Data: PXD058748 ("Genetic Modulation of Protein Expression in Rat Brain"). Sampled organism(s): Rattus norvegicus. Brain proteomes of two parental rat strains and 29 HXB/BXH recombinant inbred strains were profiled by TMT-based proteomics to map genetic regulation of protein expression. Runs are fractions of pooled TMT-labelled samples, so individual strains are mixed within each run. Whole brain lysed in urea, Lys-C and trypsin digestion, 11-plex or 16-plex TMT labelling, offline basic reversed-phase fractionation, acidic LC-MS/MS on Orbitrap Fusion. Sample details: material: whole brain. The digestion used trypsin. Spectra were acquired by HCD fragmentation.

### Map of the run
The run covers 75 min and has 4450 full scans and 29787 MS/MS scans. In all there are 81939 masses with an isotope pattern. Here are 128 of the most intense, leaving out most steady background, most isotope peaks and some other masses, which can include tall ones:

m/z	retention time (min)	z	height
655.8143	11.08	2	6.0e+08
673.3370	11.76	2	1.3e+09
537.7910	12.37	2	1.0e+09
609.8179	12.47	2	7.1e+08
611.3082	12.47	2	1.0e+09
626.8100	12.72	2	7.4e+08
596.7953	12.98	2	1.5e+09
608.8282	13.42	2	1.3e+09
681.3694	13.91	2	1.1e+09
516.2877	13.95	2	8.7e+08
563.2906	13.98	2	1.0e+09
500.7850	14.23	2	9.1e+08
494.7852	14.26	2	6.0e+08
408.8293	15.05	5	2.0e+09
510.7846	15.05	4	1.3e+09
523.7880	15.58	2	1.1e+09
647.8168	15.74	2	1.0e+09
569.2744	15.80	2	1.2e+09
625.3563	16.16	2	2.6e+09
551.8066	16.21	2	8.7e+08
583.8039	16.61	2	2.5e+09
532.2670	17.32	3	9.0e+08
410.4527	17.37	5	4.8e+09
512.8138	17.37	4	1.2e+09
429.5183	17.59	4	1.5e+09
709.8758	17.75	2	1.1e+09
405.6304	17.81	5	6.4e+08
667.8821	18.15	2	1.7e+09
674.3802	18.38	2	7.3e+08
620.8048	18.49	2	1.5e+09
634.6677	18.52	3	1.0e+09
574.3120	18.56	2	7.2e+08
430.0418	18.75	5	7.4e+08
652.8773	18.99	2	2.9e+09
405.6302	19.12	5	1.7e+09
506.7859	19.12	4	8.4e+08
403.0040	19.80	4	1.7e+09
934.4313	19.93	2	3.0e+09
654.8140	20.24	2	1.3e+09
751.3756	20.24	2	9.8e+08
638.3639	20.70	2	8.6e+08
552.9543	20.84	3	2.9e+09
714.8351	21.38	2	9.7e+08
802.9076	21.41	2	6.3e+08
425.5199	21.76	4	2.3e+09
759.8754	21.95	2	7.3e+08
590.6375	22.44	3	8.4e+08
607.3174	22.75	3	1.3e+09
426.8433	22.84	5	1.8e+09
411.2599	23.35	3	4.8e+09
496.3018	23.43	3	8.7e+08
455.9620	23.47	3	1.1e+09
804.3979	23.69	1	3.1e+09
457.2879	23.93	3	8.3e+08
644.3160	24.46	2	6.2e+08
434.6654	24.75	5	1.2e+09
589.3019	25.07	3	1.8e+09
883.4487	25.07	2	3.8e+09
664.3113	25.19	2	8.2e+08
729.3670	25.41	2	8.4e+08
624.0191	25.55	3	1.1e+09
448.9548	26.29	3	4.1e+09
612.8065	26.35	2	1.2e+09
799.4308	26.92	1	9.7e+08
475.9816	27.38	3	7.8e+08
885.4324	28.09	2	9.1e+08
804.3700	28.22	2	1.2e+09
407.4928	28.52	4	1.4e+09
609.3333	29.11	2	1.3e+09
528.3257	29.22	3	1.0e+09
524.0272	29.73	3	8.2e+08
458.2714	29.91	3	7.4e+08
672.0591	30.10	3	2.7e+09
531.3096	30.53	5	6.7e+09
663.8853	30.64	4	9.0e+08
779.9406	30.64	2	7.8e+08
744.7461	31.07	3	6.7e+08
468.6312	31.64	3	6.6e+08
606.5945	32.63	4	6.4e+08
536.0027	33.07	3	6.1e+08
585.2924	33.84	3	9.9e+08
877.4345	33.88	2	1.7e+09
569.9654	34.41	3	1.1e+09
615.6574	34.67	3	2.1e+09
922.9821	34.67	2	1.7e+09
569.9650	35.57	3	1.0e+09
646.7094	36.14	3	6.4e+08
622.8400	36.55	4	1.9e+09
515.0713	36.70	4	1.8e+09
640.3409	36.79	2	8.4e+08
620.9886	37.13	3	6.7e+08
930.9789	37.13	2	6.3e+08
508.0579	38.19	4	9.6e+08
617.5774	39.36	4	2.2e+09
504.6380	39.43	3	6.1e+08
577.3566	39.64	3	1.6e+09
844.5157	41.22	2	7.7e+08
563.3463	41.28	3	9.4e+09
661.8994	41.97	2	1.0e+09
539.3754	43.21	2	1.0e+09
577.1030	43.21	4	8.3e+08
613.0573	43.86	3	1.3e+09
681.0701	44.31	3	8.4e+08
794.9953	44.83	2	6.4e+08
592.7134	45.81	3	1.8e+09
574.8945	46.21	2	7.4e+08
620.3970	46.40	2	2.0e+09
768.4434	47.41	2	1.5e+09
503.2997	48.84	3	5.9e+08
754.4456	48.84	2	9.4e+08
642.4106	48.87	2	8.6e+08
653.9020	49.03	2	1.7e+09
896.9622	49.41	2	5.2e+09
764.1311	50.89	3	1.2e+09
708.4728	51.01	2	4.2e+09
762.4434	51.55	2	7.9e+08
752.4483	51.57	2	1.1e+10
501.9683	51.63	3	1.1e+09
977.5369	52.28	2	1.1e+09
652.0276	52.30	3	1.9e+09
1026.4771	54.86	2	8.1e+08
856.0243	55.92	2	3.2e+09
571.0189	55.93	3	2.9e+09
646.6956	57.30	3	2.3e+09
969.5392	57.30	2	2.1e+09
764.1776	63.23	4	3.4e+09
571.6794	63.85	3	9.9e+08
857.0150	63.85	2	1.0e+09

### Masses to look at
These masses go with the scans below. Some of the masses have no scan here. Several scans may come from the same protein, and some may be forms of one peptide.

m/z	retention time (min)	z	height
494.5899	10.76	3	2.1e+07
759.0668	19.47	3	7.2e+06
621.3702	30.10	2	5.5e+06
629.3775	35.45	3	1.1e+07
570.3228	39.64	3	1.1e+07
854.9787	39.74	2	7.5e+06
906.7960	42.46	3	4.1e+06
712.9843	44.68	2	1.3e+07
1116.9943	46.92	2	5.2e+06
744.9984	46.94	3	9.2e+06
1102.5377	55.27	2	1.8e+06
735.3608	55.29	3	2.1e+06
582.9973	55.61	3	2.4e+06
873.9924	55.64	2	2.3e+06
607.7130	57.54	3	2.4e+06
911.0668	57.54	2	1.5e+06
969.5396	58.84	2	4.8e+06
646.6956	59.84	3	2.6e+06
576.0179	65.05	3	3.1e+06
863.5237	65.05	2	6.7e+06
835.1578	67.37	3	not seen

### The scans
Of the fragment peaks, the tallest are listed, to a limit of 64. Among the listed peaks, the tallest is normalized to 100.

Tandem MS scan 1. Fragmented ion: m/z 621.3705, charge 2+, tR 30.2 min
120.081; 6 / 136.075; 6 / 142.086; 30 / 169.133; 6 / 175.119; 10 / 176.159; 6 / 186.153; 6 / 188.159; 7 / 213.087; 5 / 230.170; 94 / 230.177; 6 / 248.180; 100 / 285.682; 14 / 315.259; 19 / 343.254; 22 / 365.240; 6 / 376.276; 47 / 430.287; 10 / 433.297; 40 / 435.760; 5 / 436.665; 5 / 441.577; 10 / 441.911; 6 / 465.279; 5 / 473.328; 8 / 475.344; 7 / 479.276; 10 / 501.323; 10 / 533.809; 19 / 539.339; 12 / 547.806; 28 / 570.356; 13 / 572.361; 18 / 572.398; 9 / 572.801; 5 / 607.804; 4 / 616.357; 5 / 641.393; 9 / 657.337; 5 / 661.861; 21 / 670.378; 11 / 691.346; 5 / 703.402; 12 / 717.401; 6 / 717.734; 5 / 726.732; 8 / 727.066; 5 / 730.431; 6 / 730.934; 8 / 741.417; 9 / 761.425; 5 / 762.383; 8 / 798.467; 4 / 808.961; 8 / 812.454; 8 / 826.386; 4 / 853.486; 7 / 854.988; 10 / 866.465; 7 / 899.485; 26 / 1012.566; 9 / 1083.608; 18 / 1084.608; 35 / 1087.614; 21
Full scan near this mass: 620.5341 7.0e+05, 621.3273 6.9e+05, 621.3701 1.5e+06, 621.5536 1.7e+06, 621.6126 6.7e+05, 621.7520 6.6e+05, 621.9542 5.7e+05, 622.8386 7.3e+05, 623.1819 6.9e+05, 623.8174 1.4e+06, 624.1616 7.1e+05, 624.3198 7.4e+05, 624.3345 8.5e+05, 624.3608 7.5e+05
Ions assigned: 230.170 -> tag ion, 376.276 -> y1, 899.485 -> y6, 343.254 -> b1, 315.259 -> a1, 572.361 -> b4, 539.339 -> y2, 703.402 -> b5, 670.378 -> y3, 501.323 -> b3, 430.287 -> b2, 741.417 -> y4, 812.454 -> y5, 473.328 -> a3, 866.465 -> b6, 136.075 -> imm(Y)
Candidate peptides:
1. [+229.1629]-ISAAMYK[+229.1629] 99%

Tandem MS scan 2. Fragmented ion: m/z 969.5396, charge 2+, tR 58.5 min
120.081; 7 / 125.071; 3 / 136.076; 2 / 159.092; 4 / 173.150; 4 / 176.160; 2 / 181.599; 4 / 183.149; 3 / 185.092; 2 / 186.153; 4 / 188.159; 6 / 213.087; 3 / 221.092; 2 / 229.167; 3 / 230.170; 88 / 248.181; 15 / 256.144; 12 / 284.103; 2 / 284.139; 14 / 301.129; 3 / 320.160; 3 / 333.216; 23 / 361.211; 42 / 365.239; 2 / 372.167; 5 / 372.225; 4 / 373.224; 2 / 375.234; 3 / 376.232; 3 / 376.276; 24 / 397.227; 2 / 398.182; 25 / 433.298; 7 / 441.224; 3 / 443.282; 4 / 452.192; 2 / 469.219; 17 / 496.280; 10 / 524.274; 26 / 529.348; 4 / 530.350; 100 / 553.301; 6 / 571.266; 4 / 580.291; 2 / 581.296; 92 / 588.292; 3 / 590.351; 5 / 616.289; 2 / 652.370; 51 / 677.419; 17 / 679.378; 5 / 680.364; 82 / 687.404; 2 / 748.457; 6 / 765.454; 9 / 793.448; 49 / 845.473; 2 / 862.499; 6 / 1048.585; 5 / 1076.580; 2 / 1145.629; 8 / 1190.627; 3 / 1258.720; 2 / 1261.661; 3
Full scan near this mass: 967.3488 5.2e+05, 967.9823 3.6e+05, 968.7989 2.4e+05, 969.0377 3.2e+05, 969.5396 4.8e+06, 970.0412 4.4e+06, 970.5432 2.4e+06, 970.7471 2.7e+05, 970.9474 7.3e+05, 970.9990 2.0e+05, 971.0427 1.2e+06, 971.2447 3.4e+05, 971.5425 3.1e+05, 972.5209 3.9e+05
Ions assigned: 530.350 -> y3, 581.296 -> b3, 230.170 -> tag ion, 680.364 -> b4, 652.370 -> a4, 793.448 -> b5, 361.211 -> b1, 524.274 -> b2, 398.182 -> PWN internal, 376.276 -> y1, 333.216 -> a1, 469.219 -> PWNA internal, 677.419 -> y4, 284.139 -> PW internal, 256.144 -> PW-CO internal, 496.280 -> a2, 765.454 -> a5, 1145.629 -> y8, 433.298 -> y2, 120.081 -> imm(F), 862.499 -> y6, 748.457 -> y5, 553.301 -> a3, 1048.585 -> y7, 372.167 -> WNA internal, 159.092 -> imm(W), 301.129 -> WN internal, 1261.661 -> b9, 320.160 -> YGV internal, 1190.627 -> b8, 397.227 -> LPW internal, 1076.580 -> b7, 845.473 -> y6-NH3, 616.289 -> PWNAF internal, 221.092 -> YG internal, 1258.720 -> y9, 136.076 -> imm(Y)
Candidate peptides:
1. [+229.1629]-MYGVLPWNAFPGK[+229.1629] 99%

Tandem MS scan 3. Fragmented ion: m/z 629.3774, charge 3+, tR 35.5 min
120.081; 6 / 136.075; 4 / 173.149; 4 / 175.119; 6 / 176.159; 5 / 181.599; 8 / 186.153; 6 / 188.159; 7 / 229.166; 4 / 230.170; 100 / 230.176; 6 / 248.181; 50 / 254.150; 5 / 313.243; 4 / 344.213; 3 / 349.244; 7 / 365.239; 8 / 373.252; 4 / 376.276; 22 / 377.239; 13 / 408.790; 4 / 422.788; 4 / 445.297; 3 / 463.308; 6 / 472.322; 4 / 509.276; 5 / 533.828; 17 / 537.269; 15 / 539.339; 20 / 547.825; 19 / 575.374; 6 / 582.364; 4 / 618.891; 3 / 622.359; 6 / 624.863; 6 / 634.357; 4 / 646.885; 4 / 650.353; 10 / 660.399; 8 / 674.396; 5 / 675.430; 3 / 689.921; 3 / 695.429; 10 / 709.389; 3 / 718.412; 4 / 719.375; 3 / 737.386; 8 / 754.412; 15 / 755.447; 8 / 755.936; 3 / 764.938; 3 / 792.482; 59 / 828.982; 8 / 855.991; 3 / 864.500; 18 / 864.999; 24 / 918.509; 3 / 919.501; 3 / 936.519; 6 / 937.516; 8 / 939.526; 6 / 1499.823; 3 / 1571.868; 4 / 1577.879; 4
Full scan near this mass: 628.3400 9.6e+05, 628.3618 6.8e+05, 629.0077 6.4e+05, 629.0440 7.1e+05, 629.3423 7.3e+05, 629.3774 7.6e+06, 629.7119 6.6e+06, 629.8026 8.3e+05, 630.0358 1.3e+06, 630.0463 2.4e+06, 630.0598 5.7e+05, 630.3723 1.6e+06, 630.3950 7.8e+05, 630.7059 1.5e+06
Ions assigned: 230.170 -> tag ion, 792.482 -> y5, 376.276 -> y1, 539.339 -> y2, 547.825 -> b5^2, 537.269 -> b2, 377.239 -> b1, 695.429 -> y4, 650.353 -> b3, 737.386 -> b4, 755.447 -> y9^2, 349.244 -> a1, 120.081 -> imm(F), 624.863 -> b7^2, 622.359 -> a3, 575.374 -> y6^2, 509.276 -> a2, 674.396 -> b8^2, 254.150 -> PGV internal, 718.412 -> C[+57.0215]LSK[+229.1629] internal, 136.075 -> imm(Y), 719.375 -> b4-H2O, 709.389 -> a4, 675.430 -> y8^2, 618.891 -> y7^2
Candidate peptides:
1. [+229.1629]-FC[+57.0215]LSK[+229.1629]PGVYK[+229.1629] 99%

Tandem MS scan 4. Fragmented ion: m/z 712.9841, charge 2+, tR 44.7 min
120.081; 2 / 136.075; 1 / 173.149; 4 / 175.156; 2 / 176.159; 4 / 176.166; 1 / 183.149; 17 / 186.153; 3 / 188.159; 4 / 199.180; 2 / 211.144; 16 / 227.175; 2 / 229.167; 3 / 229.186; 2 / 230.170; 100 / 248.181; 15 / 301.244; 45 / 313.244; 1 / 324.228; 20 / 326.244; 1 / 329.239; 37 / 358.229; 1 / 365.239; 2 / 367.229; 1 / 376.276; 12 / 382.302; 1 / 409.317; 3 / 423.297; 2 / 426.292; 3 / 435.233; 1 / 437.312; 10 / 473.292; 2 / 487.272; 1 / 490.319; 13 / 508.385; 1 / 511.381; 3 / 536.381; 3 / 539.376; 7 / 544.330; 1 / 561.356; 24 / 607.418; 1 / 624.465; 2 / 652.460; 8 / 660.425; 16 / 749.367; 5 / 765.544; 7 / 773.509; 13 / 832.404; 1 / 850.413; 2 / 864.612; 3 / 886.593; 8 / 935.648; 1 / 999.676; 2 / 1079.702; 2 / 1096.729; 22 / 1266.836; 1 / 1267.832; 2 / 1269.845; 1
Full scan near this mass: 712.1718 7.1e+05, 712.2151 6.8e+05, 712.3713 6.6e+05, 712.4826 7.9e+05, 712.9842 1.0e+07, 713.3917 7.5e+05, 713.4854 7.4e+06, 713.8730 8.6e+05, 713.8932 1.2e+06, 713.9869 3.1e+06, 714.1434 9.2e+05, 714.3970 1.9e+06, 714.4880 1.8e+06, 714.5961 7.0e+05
Ions assigned: 230.170 -> tag ion, 660.425 -> y4, 490.319 -> y2, 773.509 -> y5, 376.276 -> y1, 886.593 -> y6, 652.460 -> b4, 539.376 -> b3, 765.544 -> b5, 511.381 -> a3, 624.465 -> a4, 473.292 -> y2-NH3, 935.648 -> b7
Candidate peptides:
1. [+229.1629]-IPVLLLGNK[+229.1629] 98%

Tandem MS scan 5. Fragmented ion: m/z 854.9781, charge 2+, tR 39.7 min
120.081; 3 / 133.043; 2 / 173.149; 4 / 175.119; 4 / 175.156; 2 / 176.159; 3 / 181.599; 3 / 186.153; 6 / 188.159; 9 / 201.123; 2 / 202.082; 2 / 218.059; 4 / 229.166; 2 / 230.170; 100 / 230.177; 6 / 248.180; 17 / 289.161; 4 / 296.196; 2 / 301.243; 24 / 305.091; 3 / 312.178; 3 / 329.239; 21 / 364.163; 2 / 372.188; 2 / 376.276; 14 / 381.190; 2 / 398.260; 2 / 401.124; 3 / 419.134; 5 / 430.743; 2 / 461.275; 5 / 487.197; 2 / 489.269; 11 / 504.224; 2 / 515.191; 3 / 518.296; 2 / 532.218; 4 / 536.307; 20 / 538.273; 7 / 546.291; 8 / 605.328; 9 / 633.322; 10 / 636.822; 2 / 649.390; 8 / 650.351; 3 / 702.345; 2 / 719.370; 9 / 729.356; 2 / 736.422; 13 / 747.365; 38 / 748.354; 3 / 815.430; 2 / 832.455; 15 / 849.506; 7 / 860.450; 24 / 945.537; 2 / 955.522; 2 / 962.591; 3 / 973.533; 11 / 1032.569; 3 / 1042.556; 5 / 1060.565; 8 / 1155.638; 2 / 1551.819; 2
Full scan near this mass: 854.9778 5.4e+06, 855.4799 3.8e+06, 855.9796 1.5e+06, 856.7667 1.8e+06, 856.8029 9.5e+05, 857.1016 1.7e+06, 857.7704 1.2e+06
Ions assigned: 230.170 -> tag ion, 747.365 -> b5, 301.243 -> a1, 860.450 -> b6, 329.239 -> b1, 536.307 -> y2, 832.455 -> a6, 376.276 -> y1, 736.422 -> y4, 973.533 -> b7, 489.269 -> b2, 633.322 -> b4, 719.370 -> a5, 605.328 -> a4, 1060.565 -> b8, 649.390 -> y3, 546.291 -> b3, 849.506 -> y5, 461.275 -> a2, 1042.556 -> b8-H2O, 419.134 -> C[+57.0215]GSN internal, 218.059 -> C[+57.0215]G internal, 962.591 -> y6, 305.091 -> C[+57.0215]GS internal, 1032.569 -> a8, 372.188 -> GSNL internal, 729.356 -> b5-H2O, 1155.638 -> b9-H2O, 518.296 -> a3, 945.537 -> a7, 202.082 -> SN internal, 201.123 -> LS internal, 955.522 -> b7-H2O, 133.043 -> imm(C(cam))
Candidate peptides:
1. [+229.1629]-VC[+57.0215]GSNLLSIC[+57.0215]K[+229.1629] 99%

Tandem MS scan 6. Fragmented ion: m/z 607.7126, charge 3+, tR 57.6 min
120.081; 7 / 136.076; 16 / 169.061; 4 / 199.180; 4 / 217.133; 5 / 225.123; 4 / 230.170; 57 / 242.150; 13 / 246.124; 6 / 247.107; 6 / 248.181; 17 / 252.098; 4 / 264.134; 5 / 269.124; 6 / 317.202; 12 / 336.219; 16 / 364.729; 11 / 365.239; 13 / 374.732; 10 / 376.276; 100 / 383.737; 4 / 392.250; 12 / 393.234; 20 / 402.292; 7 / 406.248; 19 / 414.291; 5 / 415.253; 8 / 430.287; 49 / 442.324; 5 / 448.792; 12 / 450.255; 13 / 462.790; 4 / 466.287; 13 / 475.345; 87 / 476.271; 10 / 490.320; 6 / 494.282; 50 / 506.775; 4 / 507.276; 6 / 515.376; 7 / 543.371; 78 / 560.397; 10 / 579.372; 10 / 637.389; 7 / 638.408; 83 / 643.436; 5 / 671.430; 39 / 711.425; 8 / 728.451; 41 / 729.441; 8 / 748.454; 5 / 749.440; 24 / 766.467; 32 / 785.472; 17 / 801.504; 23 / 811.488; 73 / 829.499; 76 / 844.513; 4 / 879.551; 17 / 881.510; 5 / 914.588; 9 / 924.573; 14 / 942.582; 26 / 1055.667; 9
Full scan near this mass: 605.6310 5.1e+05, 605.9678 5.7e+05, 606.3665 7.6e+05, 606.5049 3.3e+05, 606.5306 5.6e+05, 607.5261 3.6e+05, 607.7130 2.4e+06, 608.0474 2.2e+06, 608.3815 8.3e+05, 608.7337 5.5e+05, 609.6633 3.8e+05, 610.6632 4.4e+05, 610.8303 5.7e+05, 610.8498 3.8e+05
Ions assigned: 376.276 -> y1, 475.345 -> y2, 638.408 -> y3, 543.371 -> b3, 829.499 -> b6, 811.488 -> b6-H2O, 230.170 -> tag ion, 430.287 -> b2, 728.451 -> b5, 671.430 -> b4, 766.467 -> y4, 942.582 -> b7, 749.440 -> y4-NH3, 801.504 -> a6, 879.551 -> y5, 136.076 -> imm(Y), 924.573 -> b7-H2O, 242.150 -> LQ internal, 317.202 -> b1, 1055.667 -> b8, 914.588 -> a7, 711.425 -> b5-NH3, 402.292 -> a2, 515.376 -> a3, 748.454 -> y4-H2O, 643.436 -> a4, 383.737 -> y4^2
Candidate peptides:
1. [+229.1629]-SLLQGTILQYVK[+229.1629] 99%

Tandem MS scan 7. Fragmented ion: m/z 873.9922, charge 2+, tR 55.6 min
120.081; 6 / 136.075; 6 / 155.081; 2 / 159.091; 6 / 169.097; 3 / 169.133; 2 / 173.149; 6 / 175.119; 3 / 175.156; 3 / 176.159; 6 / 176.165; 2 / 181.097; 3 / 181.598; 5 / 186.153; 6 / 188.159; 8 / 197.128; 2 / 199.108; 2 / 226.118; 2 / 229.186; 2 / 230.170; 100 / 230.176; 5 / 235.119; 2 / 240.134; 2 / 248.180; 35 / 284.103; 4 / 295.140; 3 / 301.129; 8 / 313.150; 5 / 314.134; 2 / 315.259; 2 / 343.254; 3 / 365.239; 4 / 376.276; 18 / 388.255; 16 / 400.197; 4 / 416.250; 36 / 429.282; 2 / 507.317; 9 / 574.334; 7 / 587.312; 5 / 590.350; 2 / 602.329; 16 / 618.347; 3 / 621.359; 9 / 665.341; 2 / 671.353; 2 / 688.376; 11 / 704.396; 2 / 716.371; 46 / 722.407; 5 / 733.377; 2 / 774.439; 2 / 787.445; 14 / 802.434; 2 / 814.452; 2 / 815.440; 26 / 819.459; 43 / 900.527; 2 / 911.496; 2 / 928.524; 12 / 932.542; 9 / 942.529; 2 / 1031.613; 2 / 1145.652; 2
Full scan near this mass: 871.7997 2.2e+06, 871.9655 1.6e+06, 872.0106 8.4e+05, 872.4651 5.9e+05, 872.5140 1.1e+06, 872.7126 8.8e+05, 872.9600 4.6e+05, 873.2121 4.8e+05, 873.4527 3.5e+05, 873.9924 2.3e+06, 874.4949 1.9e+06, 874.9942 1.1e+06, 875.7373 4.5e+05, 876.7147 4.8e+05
Ions assigned: 230.170 -> tag ion, 716.371 -> b3, 819.459 -> y5, 416.250 -> b1, 815.440 -> b4, 376.276 -> y1, 388.255 -> a1, 602.329 -> b2, 787.445 -> a4, 928.524 -> b5, 688.376 -> a3, 932.542 -> y6, 621.359 -> y3, 507.317 -> y2, 301.129 -> WN internal, 574.334 -> a2, 159.091 -> imm(W), 313.150 -> PTN internal, 722.407 -> y4, 400.197 -> WNV internal, 295.140 -> PTN-H2O internal, 181.097 -> PT-H2O internal, 1145.652 -> y8, 911.496 -> b5-NH3, 1031.613 -> y7, 704.396 -> y4-H2O, 900.527 -> a5, 199.108 -> PT internal, 802.434 -> y5-NH3
Candidate peptides:
1. [+229.1629]-WWNVLPTNMK[+229.1629] 99%

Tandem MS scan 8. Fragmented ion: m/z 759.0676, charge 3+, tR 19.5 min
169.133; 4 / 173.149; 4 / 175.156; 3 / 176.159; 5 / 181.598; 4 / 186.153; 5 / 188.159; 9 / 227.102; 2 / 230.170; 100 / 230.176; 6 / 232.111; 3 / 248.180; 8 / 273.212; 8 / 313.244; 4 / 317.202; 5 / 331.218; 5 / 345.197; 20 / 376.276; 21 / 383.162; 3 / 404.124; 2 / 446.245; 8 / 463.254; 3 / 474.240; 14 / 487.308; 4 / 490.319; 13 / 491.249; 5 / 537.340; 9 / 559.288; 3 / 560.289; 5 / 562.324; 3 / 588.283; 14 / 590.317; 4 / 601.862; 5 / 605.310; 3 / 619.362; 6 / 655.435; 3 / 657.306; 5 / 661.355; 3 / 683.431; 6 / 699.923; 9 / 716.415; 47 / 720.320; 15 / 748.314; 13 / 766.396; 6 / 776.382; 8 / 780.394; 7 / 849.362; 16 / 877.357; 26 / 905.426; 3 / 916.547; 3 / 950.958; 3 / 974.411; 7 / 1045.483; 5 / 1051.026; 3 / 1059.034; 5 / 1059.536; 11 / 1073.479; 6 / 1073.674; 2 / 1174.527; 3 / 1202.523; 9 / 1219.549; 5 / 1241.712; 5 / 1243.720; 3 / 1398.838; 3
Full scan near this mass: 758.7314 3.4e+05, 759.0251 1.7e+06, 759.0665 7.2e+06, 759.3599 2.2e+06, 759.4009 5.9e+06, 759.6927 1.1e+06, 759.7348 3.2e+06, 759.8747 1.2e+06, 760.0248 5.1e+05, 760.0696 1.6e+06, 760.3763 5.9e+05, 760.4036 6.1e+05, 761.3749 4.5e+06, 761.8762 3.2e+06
Ions assigned: 230.170 -> tag ion, 716.415 -> y4, 877.357 -> b5, 376.276 -> y1, 345.197 -> b1, 849.362 -> a5, 720.320 -> a4, 588.283 -> b3, 474.240 -> b2, 490.319 -> y2, 748.314 -> b4, 537.340 -> y5^2, 699.923 -> y8^2, 1202.523 -> b8, 446.245 -> a2, 974.411 -> b6, 780.394 -> b9^2, 1073.479 -> b7, 619.362 -> y3, 683.431 -> PVEK[+229.1629] internal, 601.862 -> y6^2, 560.289 -> a3, 317.202 -> a1, 1045.483 -> a7, 487.308 -> EK[+229.1629] internal, 1174.527 -> a8, 1398.838 -> y8, 1073.674 -> y5, 227.102 -> EP internal, 404.124 -> ENC[+57.0215] internal
Candidate peptides:
1. [+229.1629]-DENC[+57.0215]EPVEK[+229.1629]PENK[+229.1629] 99%

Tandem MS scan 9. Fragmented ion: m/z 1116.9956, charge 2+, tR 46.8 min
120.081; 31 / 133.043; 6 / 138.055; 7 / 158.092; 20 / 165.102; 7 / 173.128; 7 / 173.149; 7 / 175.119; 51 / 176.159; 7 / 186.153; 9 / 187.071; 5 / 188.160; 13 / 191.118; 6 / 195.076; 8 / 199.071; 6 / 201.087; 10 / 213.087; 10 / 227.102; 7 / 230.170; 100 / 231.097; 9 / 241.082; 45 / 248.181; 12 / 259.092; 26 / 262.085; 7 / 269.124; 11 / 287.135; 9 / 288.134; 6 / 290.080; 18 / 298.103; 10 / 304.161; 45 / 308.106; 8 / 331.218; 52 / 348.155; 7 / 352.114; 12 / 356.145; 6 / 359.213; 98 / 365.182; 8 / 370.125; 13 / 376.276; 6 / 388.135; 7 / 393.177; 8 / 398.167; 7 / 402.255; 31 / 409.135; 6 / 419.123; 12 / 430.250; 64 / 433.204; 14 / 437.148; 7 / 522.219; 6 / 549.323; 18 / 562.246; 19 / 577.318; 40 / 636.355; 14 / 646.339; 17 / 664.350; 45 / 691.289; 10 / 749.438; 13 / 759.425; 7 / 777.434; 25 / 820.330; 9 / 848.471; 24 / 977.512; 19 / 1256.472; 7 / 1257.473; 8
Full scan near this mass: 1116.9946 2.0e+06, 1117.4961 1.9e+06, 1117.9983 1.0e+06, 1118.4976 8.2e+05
Ions assigned: 230.170 -> tag ion, 359.213 -> b1, 430.250 -> b2, 331.218 -> a1, 175.119 -> y1, 304.161 -> y2, 241.082 -> EE-H2O internal, 664.350 -> b4, 577.318 -> b3, 120.081 -> imm(F), 402.255 -> a2, 259.092 -> EE internal, 777.434 -> b5, 848.471 -> b6, 158.092 -> y1-NH3, 562.246 -> y4, 977.512 -> b7, 549.323 -> a3, 290.080 -> C[+57.0215]E internal, 646.339 -> b4-H2O, 636.355 -> a4, 433.204 -> y3, 370.125 -> EEE-H2O internal, 749.438 -> a5, 419.123 -> C[+57.0215]EE internal, 691.289 -> y5, 201.087 -> AE internal, 820.330 -> y6, 231.097 -> EE-CO internal, 287.135 -> y2-NH3, 1257.473 -> y9 M+1, 308.106 -> FC[+57.0215] internal, 1256.472 -> y9, 437.148 -> EFC[+57.0215] internal, 388.135 -> EEE internal, 262.085 -> C[+57.0215]E-CO internal, 348.155 -> AEF internal, 759.425 -> b5-H2O, 133.043 -> imm(C(cam))
Candidate peptides:
1. [+229.1629]-EAFSLAEFC[+57.0215]EEEEEER 99%

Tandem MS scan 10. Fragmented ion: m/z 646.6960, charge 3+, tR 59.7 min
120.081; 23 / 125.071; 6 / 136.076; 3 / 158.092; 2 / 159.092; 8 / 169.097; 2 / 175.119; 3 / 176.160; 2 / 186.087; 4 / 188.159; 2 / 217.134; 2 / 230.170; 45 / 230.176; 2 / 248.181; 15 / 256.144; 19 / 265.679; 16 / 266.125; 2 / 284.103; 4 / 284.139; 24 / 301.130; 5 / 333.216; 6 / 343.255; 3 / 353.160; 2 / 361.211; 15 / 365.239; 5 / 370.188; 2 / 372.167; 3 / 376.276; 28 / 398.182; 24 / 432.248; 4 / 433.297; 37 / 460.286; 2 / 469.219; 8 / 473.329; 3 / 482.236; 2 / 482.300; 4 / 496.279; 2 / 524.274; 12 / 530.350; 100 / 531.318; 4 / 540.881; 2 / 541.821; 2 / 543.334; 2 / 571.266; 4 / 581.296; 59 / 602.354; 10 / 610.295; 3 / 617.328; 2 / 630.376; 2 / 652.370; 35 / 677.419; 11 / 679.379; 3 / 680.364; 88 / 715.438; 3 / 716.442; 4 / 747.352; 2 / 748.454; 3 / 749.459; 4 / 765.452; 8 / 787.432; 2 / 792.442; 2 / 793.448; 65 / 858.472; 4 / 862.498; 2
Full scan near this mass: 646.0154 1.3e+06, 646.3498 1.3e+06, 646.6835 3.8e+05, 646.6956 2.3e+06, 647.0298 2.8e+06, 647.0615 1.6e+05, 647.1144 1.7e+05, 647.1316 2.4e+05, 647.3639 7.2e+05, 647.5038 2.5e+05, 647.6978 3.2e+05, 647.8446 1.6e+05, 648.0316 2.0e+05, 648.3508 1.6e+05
Same neutral mass as scan 2, in a different charge state. Recurring here: that scan's b4, b5, y1, y2, y3, y4, y5 and y6.
Ions assigned: 530.350 -> y3, 680.364 -> b4, 793.448 -> b5, 581.296 -> b3, 230.170 -> tag ion, 433.297 -> y2, 652.370 -> a4, 376.276 -> y1, 398.182 -> PWN internal, 284.139 -> PW internal, 120.081 -> imm(F), 256.144 -> PW-CO internal, 265.679 -> y3^2, 361.211 -> b1, 524.274 -> b2, 677.419 -> y4, 469.219 -> PWNA internal, 765.452 -> a5, 159.092 -> imm(W), 333.216 -> a1, 301.130 -> WN internal, 186.087 -> NA internal, 372.167 -> WNA internal, 136.076 -> imm(Y), 748.454 -> y5, 862.498 -> y6, 496.279 -> a2, 158.092 -> NA-CO internal
Candidate peptides:
1. [+229.1629]-MYGVLPWNAFPGK[+229.1629] 99%
Another precursor seems to contribute: [+229.1629]-AMVALIDVFHQYSGR, charge 3, m/z 646.02; its peaks: 175.119 -> y1, 432.248 -> b2, 482.236 -> y4, 531.318 -> b3, 602.354 -> b4, 610.295 -> y5, 715.438 -> b5, 747.352 -> y6

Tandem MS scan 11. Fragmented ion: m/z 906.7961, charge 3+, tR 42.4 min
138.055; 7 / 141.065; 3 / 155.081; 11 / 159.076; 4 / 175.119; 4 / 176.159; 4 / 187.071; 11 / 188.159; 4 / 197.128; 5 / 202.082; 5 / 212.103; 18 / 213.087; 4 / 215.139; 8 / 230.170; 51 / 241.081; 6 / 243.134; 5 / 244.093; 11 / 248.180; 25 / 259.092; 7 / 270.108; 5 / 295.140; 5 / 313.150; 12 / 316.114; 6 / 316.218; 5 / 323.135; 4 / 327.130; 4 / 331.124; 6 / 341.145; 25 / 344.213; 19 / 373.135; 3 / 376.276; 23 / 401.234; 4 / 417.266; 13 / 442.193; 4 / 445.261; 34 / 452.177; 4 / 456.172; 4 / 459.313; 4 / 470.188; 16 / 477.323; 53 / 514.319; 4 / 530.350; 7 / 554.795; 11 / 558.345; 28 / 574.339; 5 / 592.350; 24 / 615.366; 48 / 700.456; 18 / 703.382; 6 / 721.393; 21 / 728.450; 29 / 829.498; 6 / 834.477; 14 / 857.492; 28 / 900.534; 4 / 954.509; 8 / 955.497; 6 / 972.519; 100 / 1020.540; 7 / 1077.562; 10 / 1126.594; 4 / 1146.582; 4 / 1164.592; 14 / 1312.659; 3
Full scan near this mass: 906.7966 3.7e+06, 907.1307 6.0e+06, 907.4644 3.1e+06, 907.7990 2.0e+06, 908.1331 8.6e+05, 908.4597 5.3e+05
Ions assigned: 972.519 -> b7, 477.323 -> y2, 230.170 -> tag ion, 615.366 -> b4, 445.261 -> b2, 728.450 -> b5, 857.492 -> b6, 558.345 -> b3, 341.145 -> PGGE internal, 592.350 -> y3, 376.276 -> y1, 721.393 -> y4, 344.213 -> b1, 212.103 -> PGG internal, 700.456 -> a5, 470.188 -> PGGEE internal, 1164.592 -> y9, 834.477 -> y5, 417.266 -> a2, 155.081 -> PG internal, 187.071 -> GE internal, 244.093 -> GGE internal, 1077.562 -> y8, 954.509 -> b7-H2O, 215.139 -> TL internal, 259.092 -> EE internal, 530.350 -> a3, 1020.540 -> y7, 955.497 -> b7-NH3, 703.382 -> y4-H2O, 316.114 -> GEE internal, 331.124 -> SGGE internal, 829.498 -> a6, 241.081 -> EE-H2O internal, 197.128 -> TL-H2O internal, 243.134 -> LE internal, 270.108 -> DPG internal, 574.339 -> y3-H2O, 202.082 -> SGG internal, 316.218 -> a1, 327.130 -> DPGG internal, 213.087 -> DP internal, 459.313 -> y2-H2O, 1146.582 -> y9-H2O, 159.076 -> GE-CO internal, 1126.594 -> b9, 1312.659 -> b11, 373.135 -> GGEE internal
Candidate peptides:
1. [+229.1629]-NTLGLEDPGGEEISGGELEDTK[+229.1629] 99%

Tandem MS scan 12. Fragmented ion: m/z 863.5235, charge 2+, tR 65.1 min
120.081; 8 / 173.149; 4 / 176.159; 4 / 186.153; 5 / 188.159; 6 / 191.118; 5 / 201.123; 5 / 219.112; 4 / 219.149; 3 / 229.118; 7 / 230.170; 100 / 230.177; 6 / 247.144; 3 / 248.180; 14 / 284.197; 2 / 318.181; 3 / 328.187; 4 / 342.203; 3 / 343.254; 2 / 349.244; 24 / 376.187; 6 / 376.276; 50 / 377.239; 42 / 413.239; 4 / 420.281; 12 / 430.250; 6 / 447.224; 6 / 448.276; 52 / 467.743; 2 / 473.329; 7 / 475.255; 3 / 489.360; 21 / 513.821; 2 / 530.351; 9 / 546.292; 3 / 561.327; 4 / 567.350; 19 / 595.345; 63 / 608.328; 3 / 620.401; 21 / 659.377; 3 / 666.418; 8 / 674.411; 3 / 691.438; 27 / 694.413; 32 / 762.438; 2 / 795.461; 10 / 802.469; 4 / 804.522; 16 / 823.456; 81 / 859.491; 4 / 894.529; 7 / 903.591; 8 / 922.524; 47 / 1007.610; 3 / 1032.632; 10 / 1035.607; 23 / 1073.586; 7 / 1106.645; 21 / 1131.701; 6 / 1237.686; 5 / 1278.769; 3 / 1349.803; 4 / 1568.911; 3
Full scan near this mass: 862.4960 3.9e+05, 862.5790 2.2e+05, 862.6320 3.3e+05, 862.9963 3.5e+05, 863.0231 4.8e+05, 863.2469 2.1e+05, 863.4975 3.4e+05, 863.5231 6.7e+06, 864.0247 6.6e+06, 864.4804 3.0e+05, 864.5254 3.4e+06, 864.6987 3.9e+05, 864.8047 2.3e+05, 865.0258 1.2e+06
Ions assigned: 230.170 -> tag ion, 823.456 -> b5, 595.345 -> b3, 448.276 -> b2, 376.276 -> y1, 922.524 -> b6, 377.239 -> b1, 694.413 -> b4, 691.438 -> y4, 349.244 -> a1, 1035.607 -> b7, 489.360 -> y2, 1106.645 -> b8, 620.401 -> y3, 567.350 -> a3, 804.522 -> y5, 420.281 -> a2, 1032.632 -> y7, 795.461 -> a5, 120.081 -> imm(F), 666.418 -> a4, 903.591 -> y6, 229.118 -> VE internal, 894.529 -> a6, 447.224 -> AFVE internal, 376.187 -> FVE internal, 1131.701 -> y8, 191.118 -> AF-CO internal, 201.123 -> VE-CO internal, 1237.686 -> b9, 328.187 -> VEV internal, 219.112 -> AF internal, 413.239 -> EVIA internal, 1349.803 -> y10, 475.255 -> FVEV internal, 342.203 -> EVI internal, 1278.769 -> y9, 674.411 -> y4-NH3, 219.149 -> FV-CO internal, 1007.610 -> a7, 318.181 -> AFV internal, 247.144 -> FV internal, 284.197 -> VIA internal
Candidate peptides:
1. [+229.1629]-FAFVEVIAMIK[+229.1629] 99%

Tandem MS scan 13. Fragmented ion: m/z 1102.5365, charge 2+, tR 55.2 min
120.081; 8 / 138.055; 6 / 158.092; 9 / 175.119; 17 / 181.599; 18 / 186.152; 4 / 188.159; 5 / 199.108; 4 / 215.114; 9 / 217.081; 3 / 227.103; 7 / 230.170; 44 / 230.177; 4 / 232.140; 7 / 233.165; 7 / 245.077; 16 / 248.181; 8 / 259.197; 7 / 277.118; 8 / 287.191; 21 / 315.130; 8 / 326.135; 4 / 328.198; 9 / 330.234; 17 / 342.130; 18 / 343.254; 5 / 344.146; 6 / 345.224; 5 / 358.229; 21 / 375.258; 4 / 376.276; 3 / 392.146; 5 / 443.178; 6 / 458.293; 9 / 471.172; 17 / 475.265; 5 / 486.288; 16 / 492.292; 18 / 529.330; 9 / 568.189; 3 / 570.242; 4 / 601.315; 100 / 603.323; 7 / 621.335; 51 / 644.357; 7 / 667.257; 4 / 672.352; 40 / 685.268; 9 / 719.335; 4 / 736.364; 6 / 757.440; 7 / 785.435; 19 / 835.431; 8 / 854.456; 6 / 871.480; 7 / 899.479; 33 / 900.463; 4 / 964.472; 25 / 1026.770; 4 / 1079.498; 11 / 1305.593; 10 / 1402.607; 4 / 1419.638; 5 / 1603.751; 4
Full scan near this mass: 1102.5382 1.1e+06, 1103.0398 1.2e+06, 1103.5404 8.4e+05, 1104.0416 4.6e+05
Ions assigned: 601.315 -> b4, 621.335 -> y5, 230.170 -> tag ion, 672.352 -> b5, 899.479 -> b7, 964.472 -> y8, 287.191 -> b1, 358.229 -> b2, 785.435 -> b6, 492.292 -> y4, 342.130 -> PED internal, 330.234 -> a2, 471.172 -> PEDE internal, 175.119 -> y1, 245.077 -> ED internal, 486.288 -> b3, 1079.498 -> y9, 1305.593 -> y11, 458.293 -> a3, 215.114 -> y2-NH3, 328.198 -> y3-NH3, 685.268 -> PEDEVD internal, 158.092 -> y1-NH3, 835.431 -> y7, 120.081 -> imm(F), 315.130 -> AQD internal, 277.118 -> EF internal, 259.197 -> a1, 871.480 -> a7, 603.323 -> y5-H2O, 757.440 -> a6, 227.103 -> PE internal, 644.357 -> a5, 232.140 -> y2, 344.146 -> DEV internal, 736.364 -> y6, 392.146 -> DEF internal, 1419.638 -> y12, 345.224 -> y3, 475.265 -> y4-NH3, 1603.751 -> y14, 326.135 -> DEV-H2O internal, 719.335 -> y6-NH3, 1402.607 -> y12-NH3, 199.108 -> PE-CO internal, 570.242 -> PEDEV internal, 217.081 -> ED-CO internal
Candidate peptides:
1. [+229.1629]-GAQDALNPEDEVDEFLGR 99%

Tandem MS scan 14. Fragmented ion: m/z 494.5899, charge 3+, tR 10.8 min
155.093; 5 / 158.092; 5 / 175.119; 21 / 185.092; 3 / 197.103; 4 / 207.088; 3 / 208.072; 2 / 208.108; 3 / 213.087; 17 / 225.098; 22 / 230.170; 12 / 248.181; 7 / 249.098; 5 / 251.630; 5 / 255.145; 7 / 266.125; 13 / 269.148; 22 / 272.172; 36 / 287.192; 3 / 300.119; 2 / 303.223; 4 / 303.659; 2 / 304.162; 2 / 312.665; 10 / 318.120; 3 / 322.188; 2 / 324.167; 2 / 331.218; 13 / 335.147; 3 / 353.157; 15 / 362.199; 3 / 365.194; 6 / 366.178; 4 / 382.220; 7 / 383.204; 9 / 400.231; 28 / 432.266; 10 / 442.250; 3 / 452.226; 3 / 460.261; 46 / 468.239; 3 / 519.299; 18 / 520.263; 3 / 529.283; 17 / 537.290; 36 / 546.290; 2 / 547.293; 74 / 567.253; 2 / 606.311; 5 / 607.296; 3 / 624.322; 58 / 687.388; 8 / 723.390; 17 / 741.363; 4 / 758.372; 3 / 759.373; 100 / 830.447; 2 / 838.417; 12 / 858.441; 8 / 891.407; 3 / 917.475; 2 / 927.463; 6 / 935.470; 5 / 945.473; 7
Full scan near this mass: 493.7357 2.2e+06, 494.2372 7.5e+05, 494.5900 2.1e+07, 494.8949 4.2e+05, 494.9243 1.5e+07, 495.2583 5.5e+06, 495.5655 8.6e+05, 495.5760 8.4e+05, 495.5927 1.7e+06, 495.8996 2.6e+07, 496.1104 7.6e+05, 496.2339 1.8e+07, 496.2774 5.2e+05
Ions assigned: 759.373 -> b5, 547.293 -> b3, 624.322 -> y5, 460.261 -> b2, 537.290 -> y4, 272.172 -> y2, 400.231 -> y3, 269.148 -> y4^2, 225.098 -> SH internal, 175.119 -> y1, 519.299 -> a3, 213.087 -> PD internal, 723.390 -> y6, 529.283 -> b3-H2O, 353.157 -> SHQ internal, 266.125 -> HQ internal, 331.218 -> b1, 230.170 -> tag ion, 838.417 -> y7, 312.665 -> y5^2, 432.266 -> a2, 383.204 -> y3-NH3, 858.441 -> b6, 255.145 -> y2-NH3, 945.473 -> b7, 382.220 -> y3-H2O, 927.463 -> b7-H2O, 606.311 -> y5-H2O, 935.470 -> y8, 158.092 -> y1-NH3, 303.223 -> a1, 741.363 -> b5-H2O, 197.103 -> SH-CO internal, 185.092 -> SP internal, 452.226 -> VSHQ internal, 468.239 -> y8^2, 607.296 -> y5-NH3, 520.263 -> y4-NH3, 335.147 -> SHQ-H2O internal, 207.088 -> SH-H2O internal, 362.199 -> y6^2, 442.250 -> b2-H2O, 830.447 -> a6, 303.659 -> y5-H2O^2, 324.167 -> VSH internal, 917.475 -> a7, 300.119 -> SPD internal
Candidate peptides:
1. [+229.1629]-TESPDVSHQPR 99%

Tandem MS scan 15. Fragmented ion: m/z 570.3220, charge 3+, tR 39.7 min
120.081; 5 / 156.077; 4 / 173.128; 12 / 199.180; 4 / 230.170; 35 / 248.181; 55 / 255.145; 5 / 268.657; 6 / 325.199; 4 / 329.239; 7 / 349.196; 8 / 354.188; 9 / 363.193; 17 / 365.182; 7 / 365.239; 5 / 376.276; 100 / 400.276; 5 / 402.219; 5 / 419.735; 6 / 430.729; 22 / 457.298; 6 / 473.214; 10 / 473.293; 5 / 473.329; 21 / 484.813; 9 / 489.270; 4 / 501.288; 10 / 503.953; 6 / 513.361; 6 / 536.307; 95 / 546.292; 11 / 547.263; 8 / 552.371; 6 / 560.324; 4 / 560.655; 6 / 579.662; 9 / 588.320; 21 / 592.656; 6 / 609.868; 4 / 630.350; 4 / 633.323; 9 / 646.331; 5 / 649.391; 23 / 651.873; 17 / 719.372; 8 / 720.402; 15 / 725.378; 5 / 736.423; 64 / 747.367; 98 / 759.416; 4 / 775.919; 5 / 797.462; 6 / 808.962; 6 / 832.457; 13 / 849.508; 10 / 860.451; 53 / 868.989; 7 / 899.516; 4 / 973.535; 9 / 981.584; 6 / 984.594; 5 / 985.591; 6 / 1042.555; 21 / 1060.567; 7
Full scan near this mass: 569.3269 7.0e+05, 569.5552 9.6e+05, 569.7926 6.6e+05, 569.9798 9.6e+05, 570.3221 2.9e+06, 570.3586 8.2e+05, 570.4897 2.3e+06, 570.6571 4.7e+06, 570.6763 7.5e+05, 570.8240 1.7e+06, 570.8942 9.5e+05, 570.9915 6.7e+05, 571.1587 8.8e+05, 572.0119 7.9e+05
The same neutral mass as scan 5, in a different charge state and at about the same time. The peaks in common include scan 5's b6, b7, b8, y1, y2, y3, y4 and y5.
Ions assigned: 376.276 -> y1, 747.367 -> b5, 536.307 -> y2, 736.423 -> y4, 860.451 -> b6, 230.170 -> tag ion, 649.391 -> y3, 1042.555 -> b8-H2O, 832.457 -> a6, 546.292 -> b3, 849.508 -> y5, 633.323 -> b4, 973.535 -> b7, 719.372 -> a5, 1060.567 -> b8, 329.239 -> b1, 268.657 -> y2^2, 489.270 -> b2, 325.199 -> y3^2
Candidate peptides:
1. [+229.1629]-VC[+57.0215]GSNLLSIC[+57.0215]K[+229.1629] 99%

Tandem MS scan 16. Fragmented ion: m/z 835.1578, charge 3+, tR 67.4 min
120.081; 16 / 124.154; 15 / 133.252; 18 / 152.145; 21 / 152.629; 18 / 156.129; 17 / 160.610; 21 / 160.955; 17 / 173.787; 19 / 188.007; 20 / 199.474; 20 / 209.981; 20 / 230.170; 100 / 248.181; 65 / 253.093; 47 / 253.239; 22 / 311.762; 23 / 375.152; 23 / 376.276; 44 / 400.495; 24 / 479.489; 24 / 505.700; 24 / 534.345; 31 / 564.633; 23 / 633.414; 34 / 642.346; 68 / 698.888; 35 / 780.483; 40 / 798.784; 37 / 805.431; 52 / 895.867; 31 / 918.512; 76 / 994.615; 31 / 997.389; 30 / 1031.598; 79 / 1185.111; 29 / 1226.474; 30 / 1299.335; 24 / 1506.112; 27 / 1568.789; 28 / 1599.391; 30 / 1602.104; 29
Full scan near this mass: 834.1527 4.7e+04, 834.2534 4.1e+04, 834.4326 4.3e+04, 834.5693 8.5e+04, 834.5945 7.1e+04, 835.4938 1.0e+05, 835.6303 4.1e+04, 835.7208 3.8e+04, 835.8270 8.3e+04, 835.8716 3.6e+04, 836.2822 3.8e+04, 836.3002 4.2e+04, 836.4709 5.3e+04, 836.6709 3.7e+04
Ions assigned: 230.170 -> tag ion, 1031.598 -> b7, 918.512 -> b6, 642.346 -> b9^2, 805.431 -> b5, 376.276 -> y1, 780.483 -> y5, 698.888 -> b10^2, 633.414 -> y4, 994.615 -> y7, 534.345 -> y3, 120.081 -> imm(F)
Candidate peptides:
1. [+229.1629]-FLEGELIHDLLTIFVSAK[+229.1629] 99%

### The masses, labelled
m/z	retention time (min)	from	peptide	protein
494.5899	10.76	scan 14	[+229.1629]-TESPDVSHQPR	Fam114a2
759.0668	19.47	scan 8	[+229.1629]-DENC[+57.0215]EPVEK[+229.1629]PENK[+229.1629]	Fam114a2
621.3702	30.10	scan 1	[+229.1629]-ISAAMYK[+229.1629]	Cyfip2
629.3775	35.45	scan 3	[+229.1629]-FC[+57.0215]LSK[+229.1629]PGVYK[+229.1629]	Nomo1
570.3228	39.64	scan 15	[+229.1629]-VC[+57.0215]GSNLLSIC[+57.0215]K[+229.1629]	Plp1
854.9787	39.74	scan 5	[+229.1629]-VC[+57.0215]GSNLLSIC[+57.0215]K[+229.1629]	Plp1
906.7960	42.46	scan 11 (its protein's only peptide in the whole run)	[+229.1629]-NTLGLEDPGGEEISGGELEDTK[+229.1629]	Mia3 (rests on one peptide)
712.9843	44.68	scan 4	[+229.1629]-IPVLLLGNK[+229.1629]	a variant or close relative of Rab3a
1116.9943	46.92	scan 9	[+229.1629]-EAFSLAEFC[+57.0215]EEEEEER	Fam114a2
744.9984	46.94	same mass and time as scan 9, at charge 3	[+229.1629]-EAFSLAEFC[+57.0215]EEEEEER	Fam114a2
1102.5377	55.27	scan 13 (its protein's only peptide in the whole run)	[+229.1629]-GAQDALNPEDEVDEFLGR	Adcy6 (rests on one peptide)
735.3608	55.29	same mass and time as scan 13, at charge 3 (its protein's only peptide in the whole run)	[+229.1629]-GAQDALNPEDEVDEFLGR	Adcy6 (rests on one peptide)
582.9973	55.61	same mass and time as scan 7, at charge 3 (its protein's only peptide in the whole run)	[+229.1629]-WWNVLPTNMK[+229.1629]	Elapor2 (rests on one peptide)
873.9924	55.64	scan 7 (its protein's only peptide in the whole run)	[+229.1629]-WWNVLPTNMK[+229.1629]	Elapor2 (rests on one peptide)
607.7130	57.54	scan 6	[+229.1629]-SLLQGTILQYVK[+229.1629]	Cyfip2
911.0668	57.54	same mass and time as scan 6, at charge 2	[+229.1629]-SLLQGTILQYVK[+229.1629]	Cyfip2
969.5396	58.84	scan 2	[+229.1629]-MYGVLPWNAFPGK[+229.1629]	Plp1
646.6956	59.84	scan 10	[+229.1629]-MYGVLPWNAFPGK[+229.1629]	Plp1
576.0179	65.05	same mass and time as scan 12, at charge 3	[+229.1629]-FAFVEVIAMIK[+229.1629]	Cyfip2
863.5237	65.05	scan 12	[+229.1629]-FAFVEVIAMIK[+229.1629]	Cyfip2
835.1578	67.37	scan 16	[+229.1629]-FLEGELIHDLLTIFVSAK[+229.1629]	Eif3m

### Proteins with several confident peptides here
- Scans 1, 6 and 12: 3 peptides of Cytoplasmic FMR1-interacting protein (Cyfip2, A0A0G2JT63). These scans cover residues 448-458, 796-802 and 963-974 of its 1278 residues.
- Scans 2, 5, 10 and 15: 2 peptides of Myelin proteolipid protein (Plp1, P60203). These scans cover residues 206-229 of its 277 residues.
- Scans 8, 9 and 14: 3 peptides of Family with sequence similarity 114, member A2 (Fam114a2, A0ABK0LAK6). These scans cover residues 29-41, 286-301 and 487-497 of its 499 residues.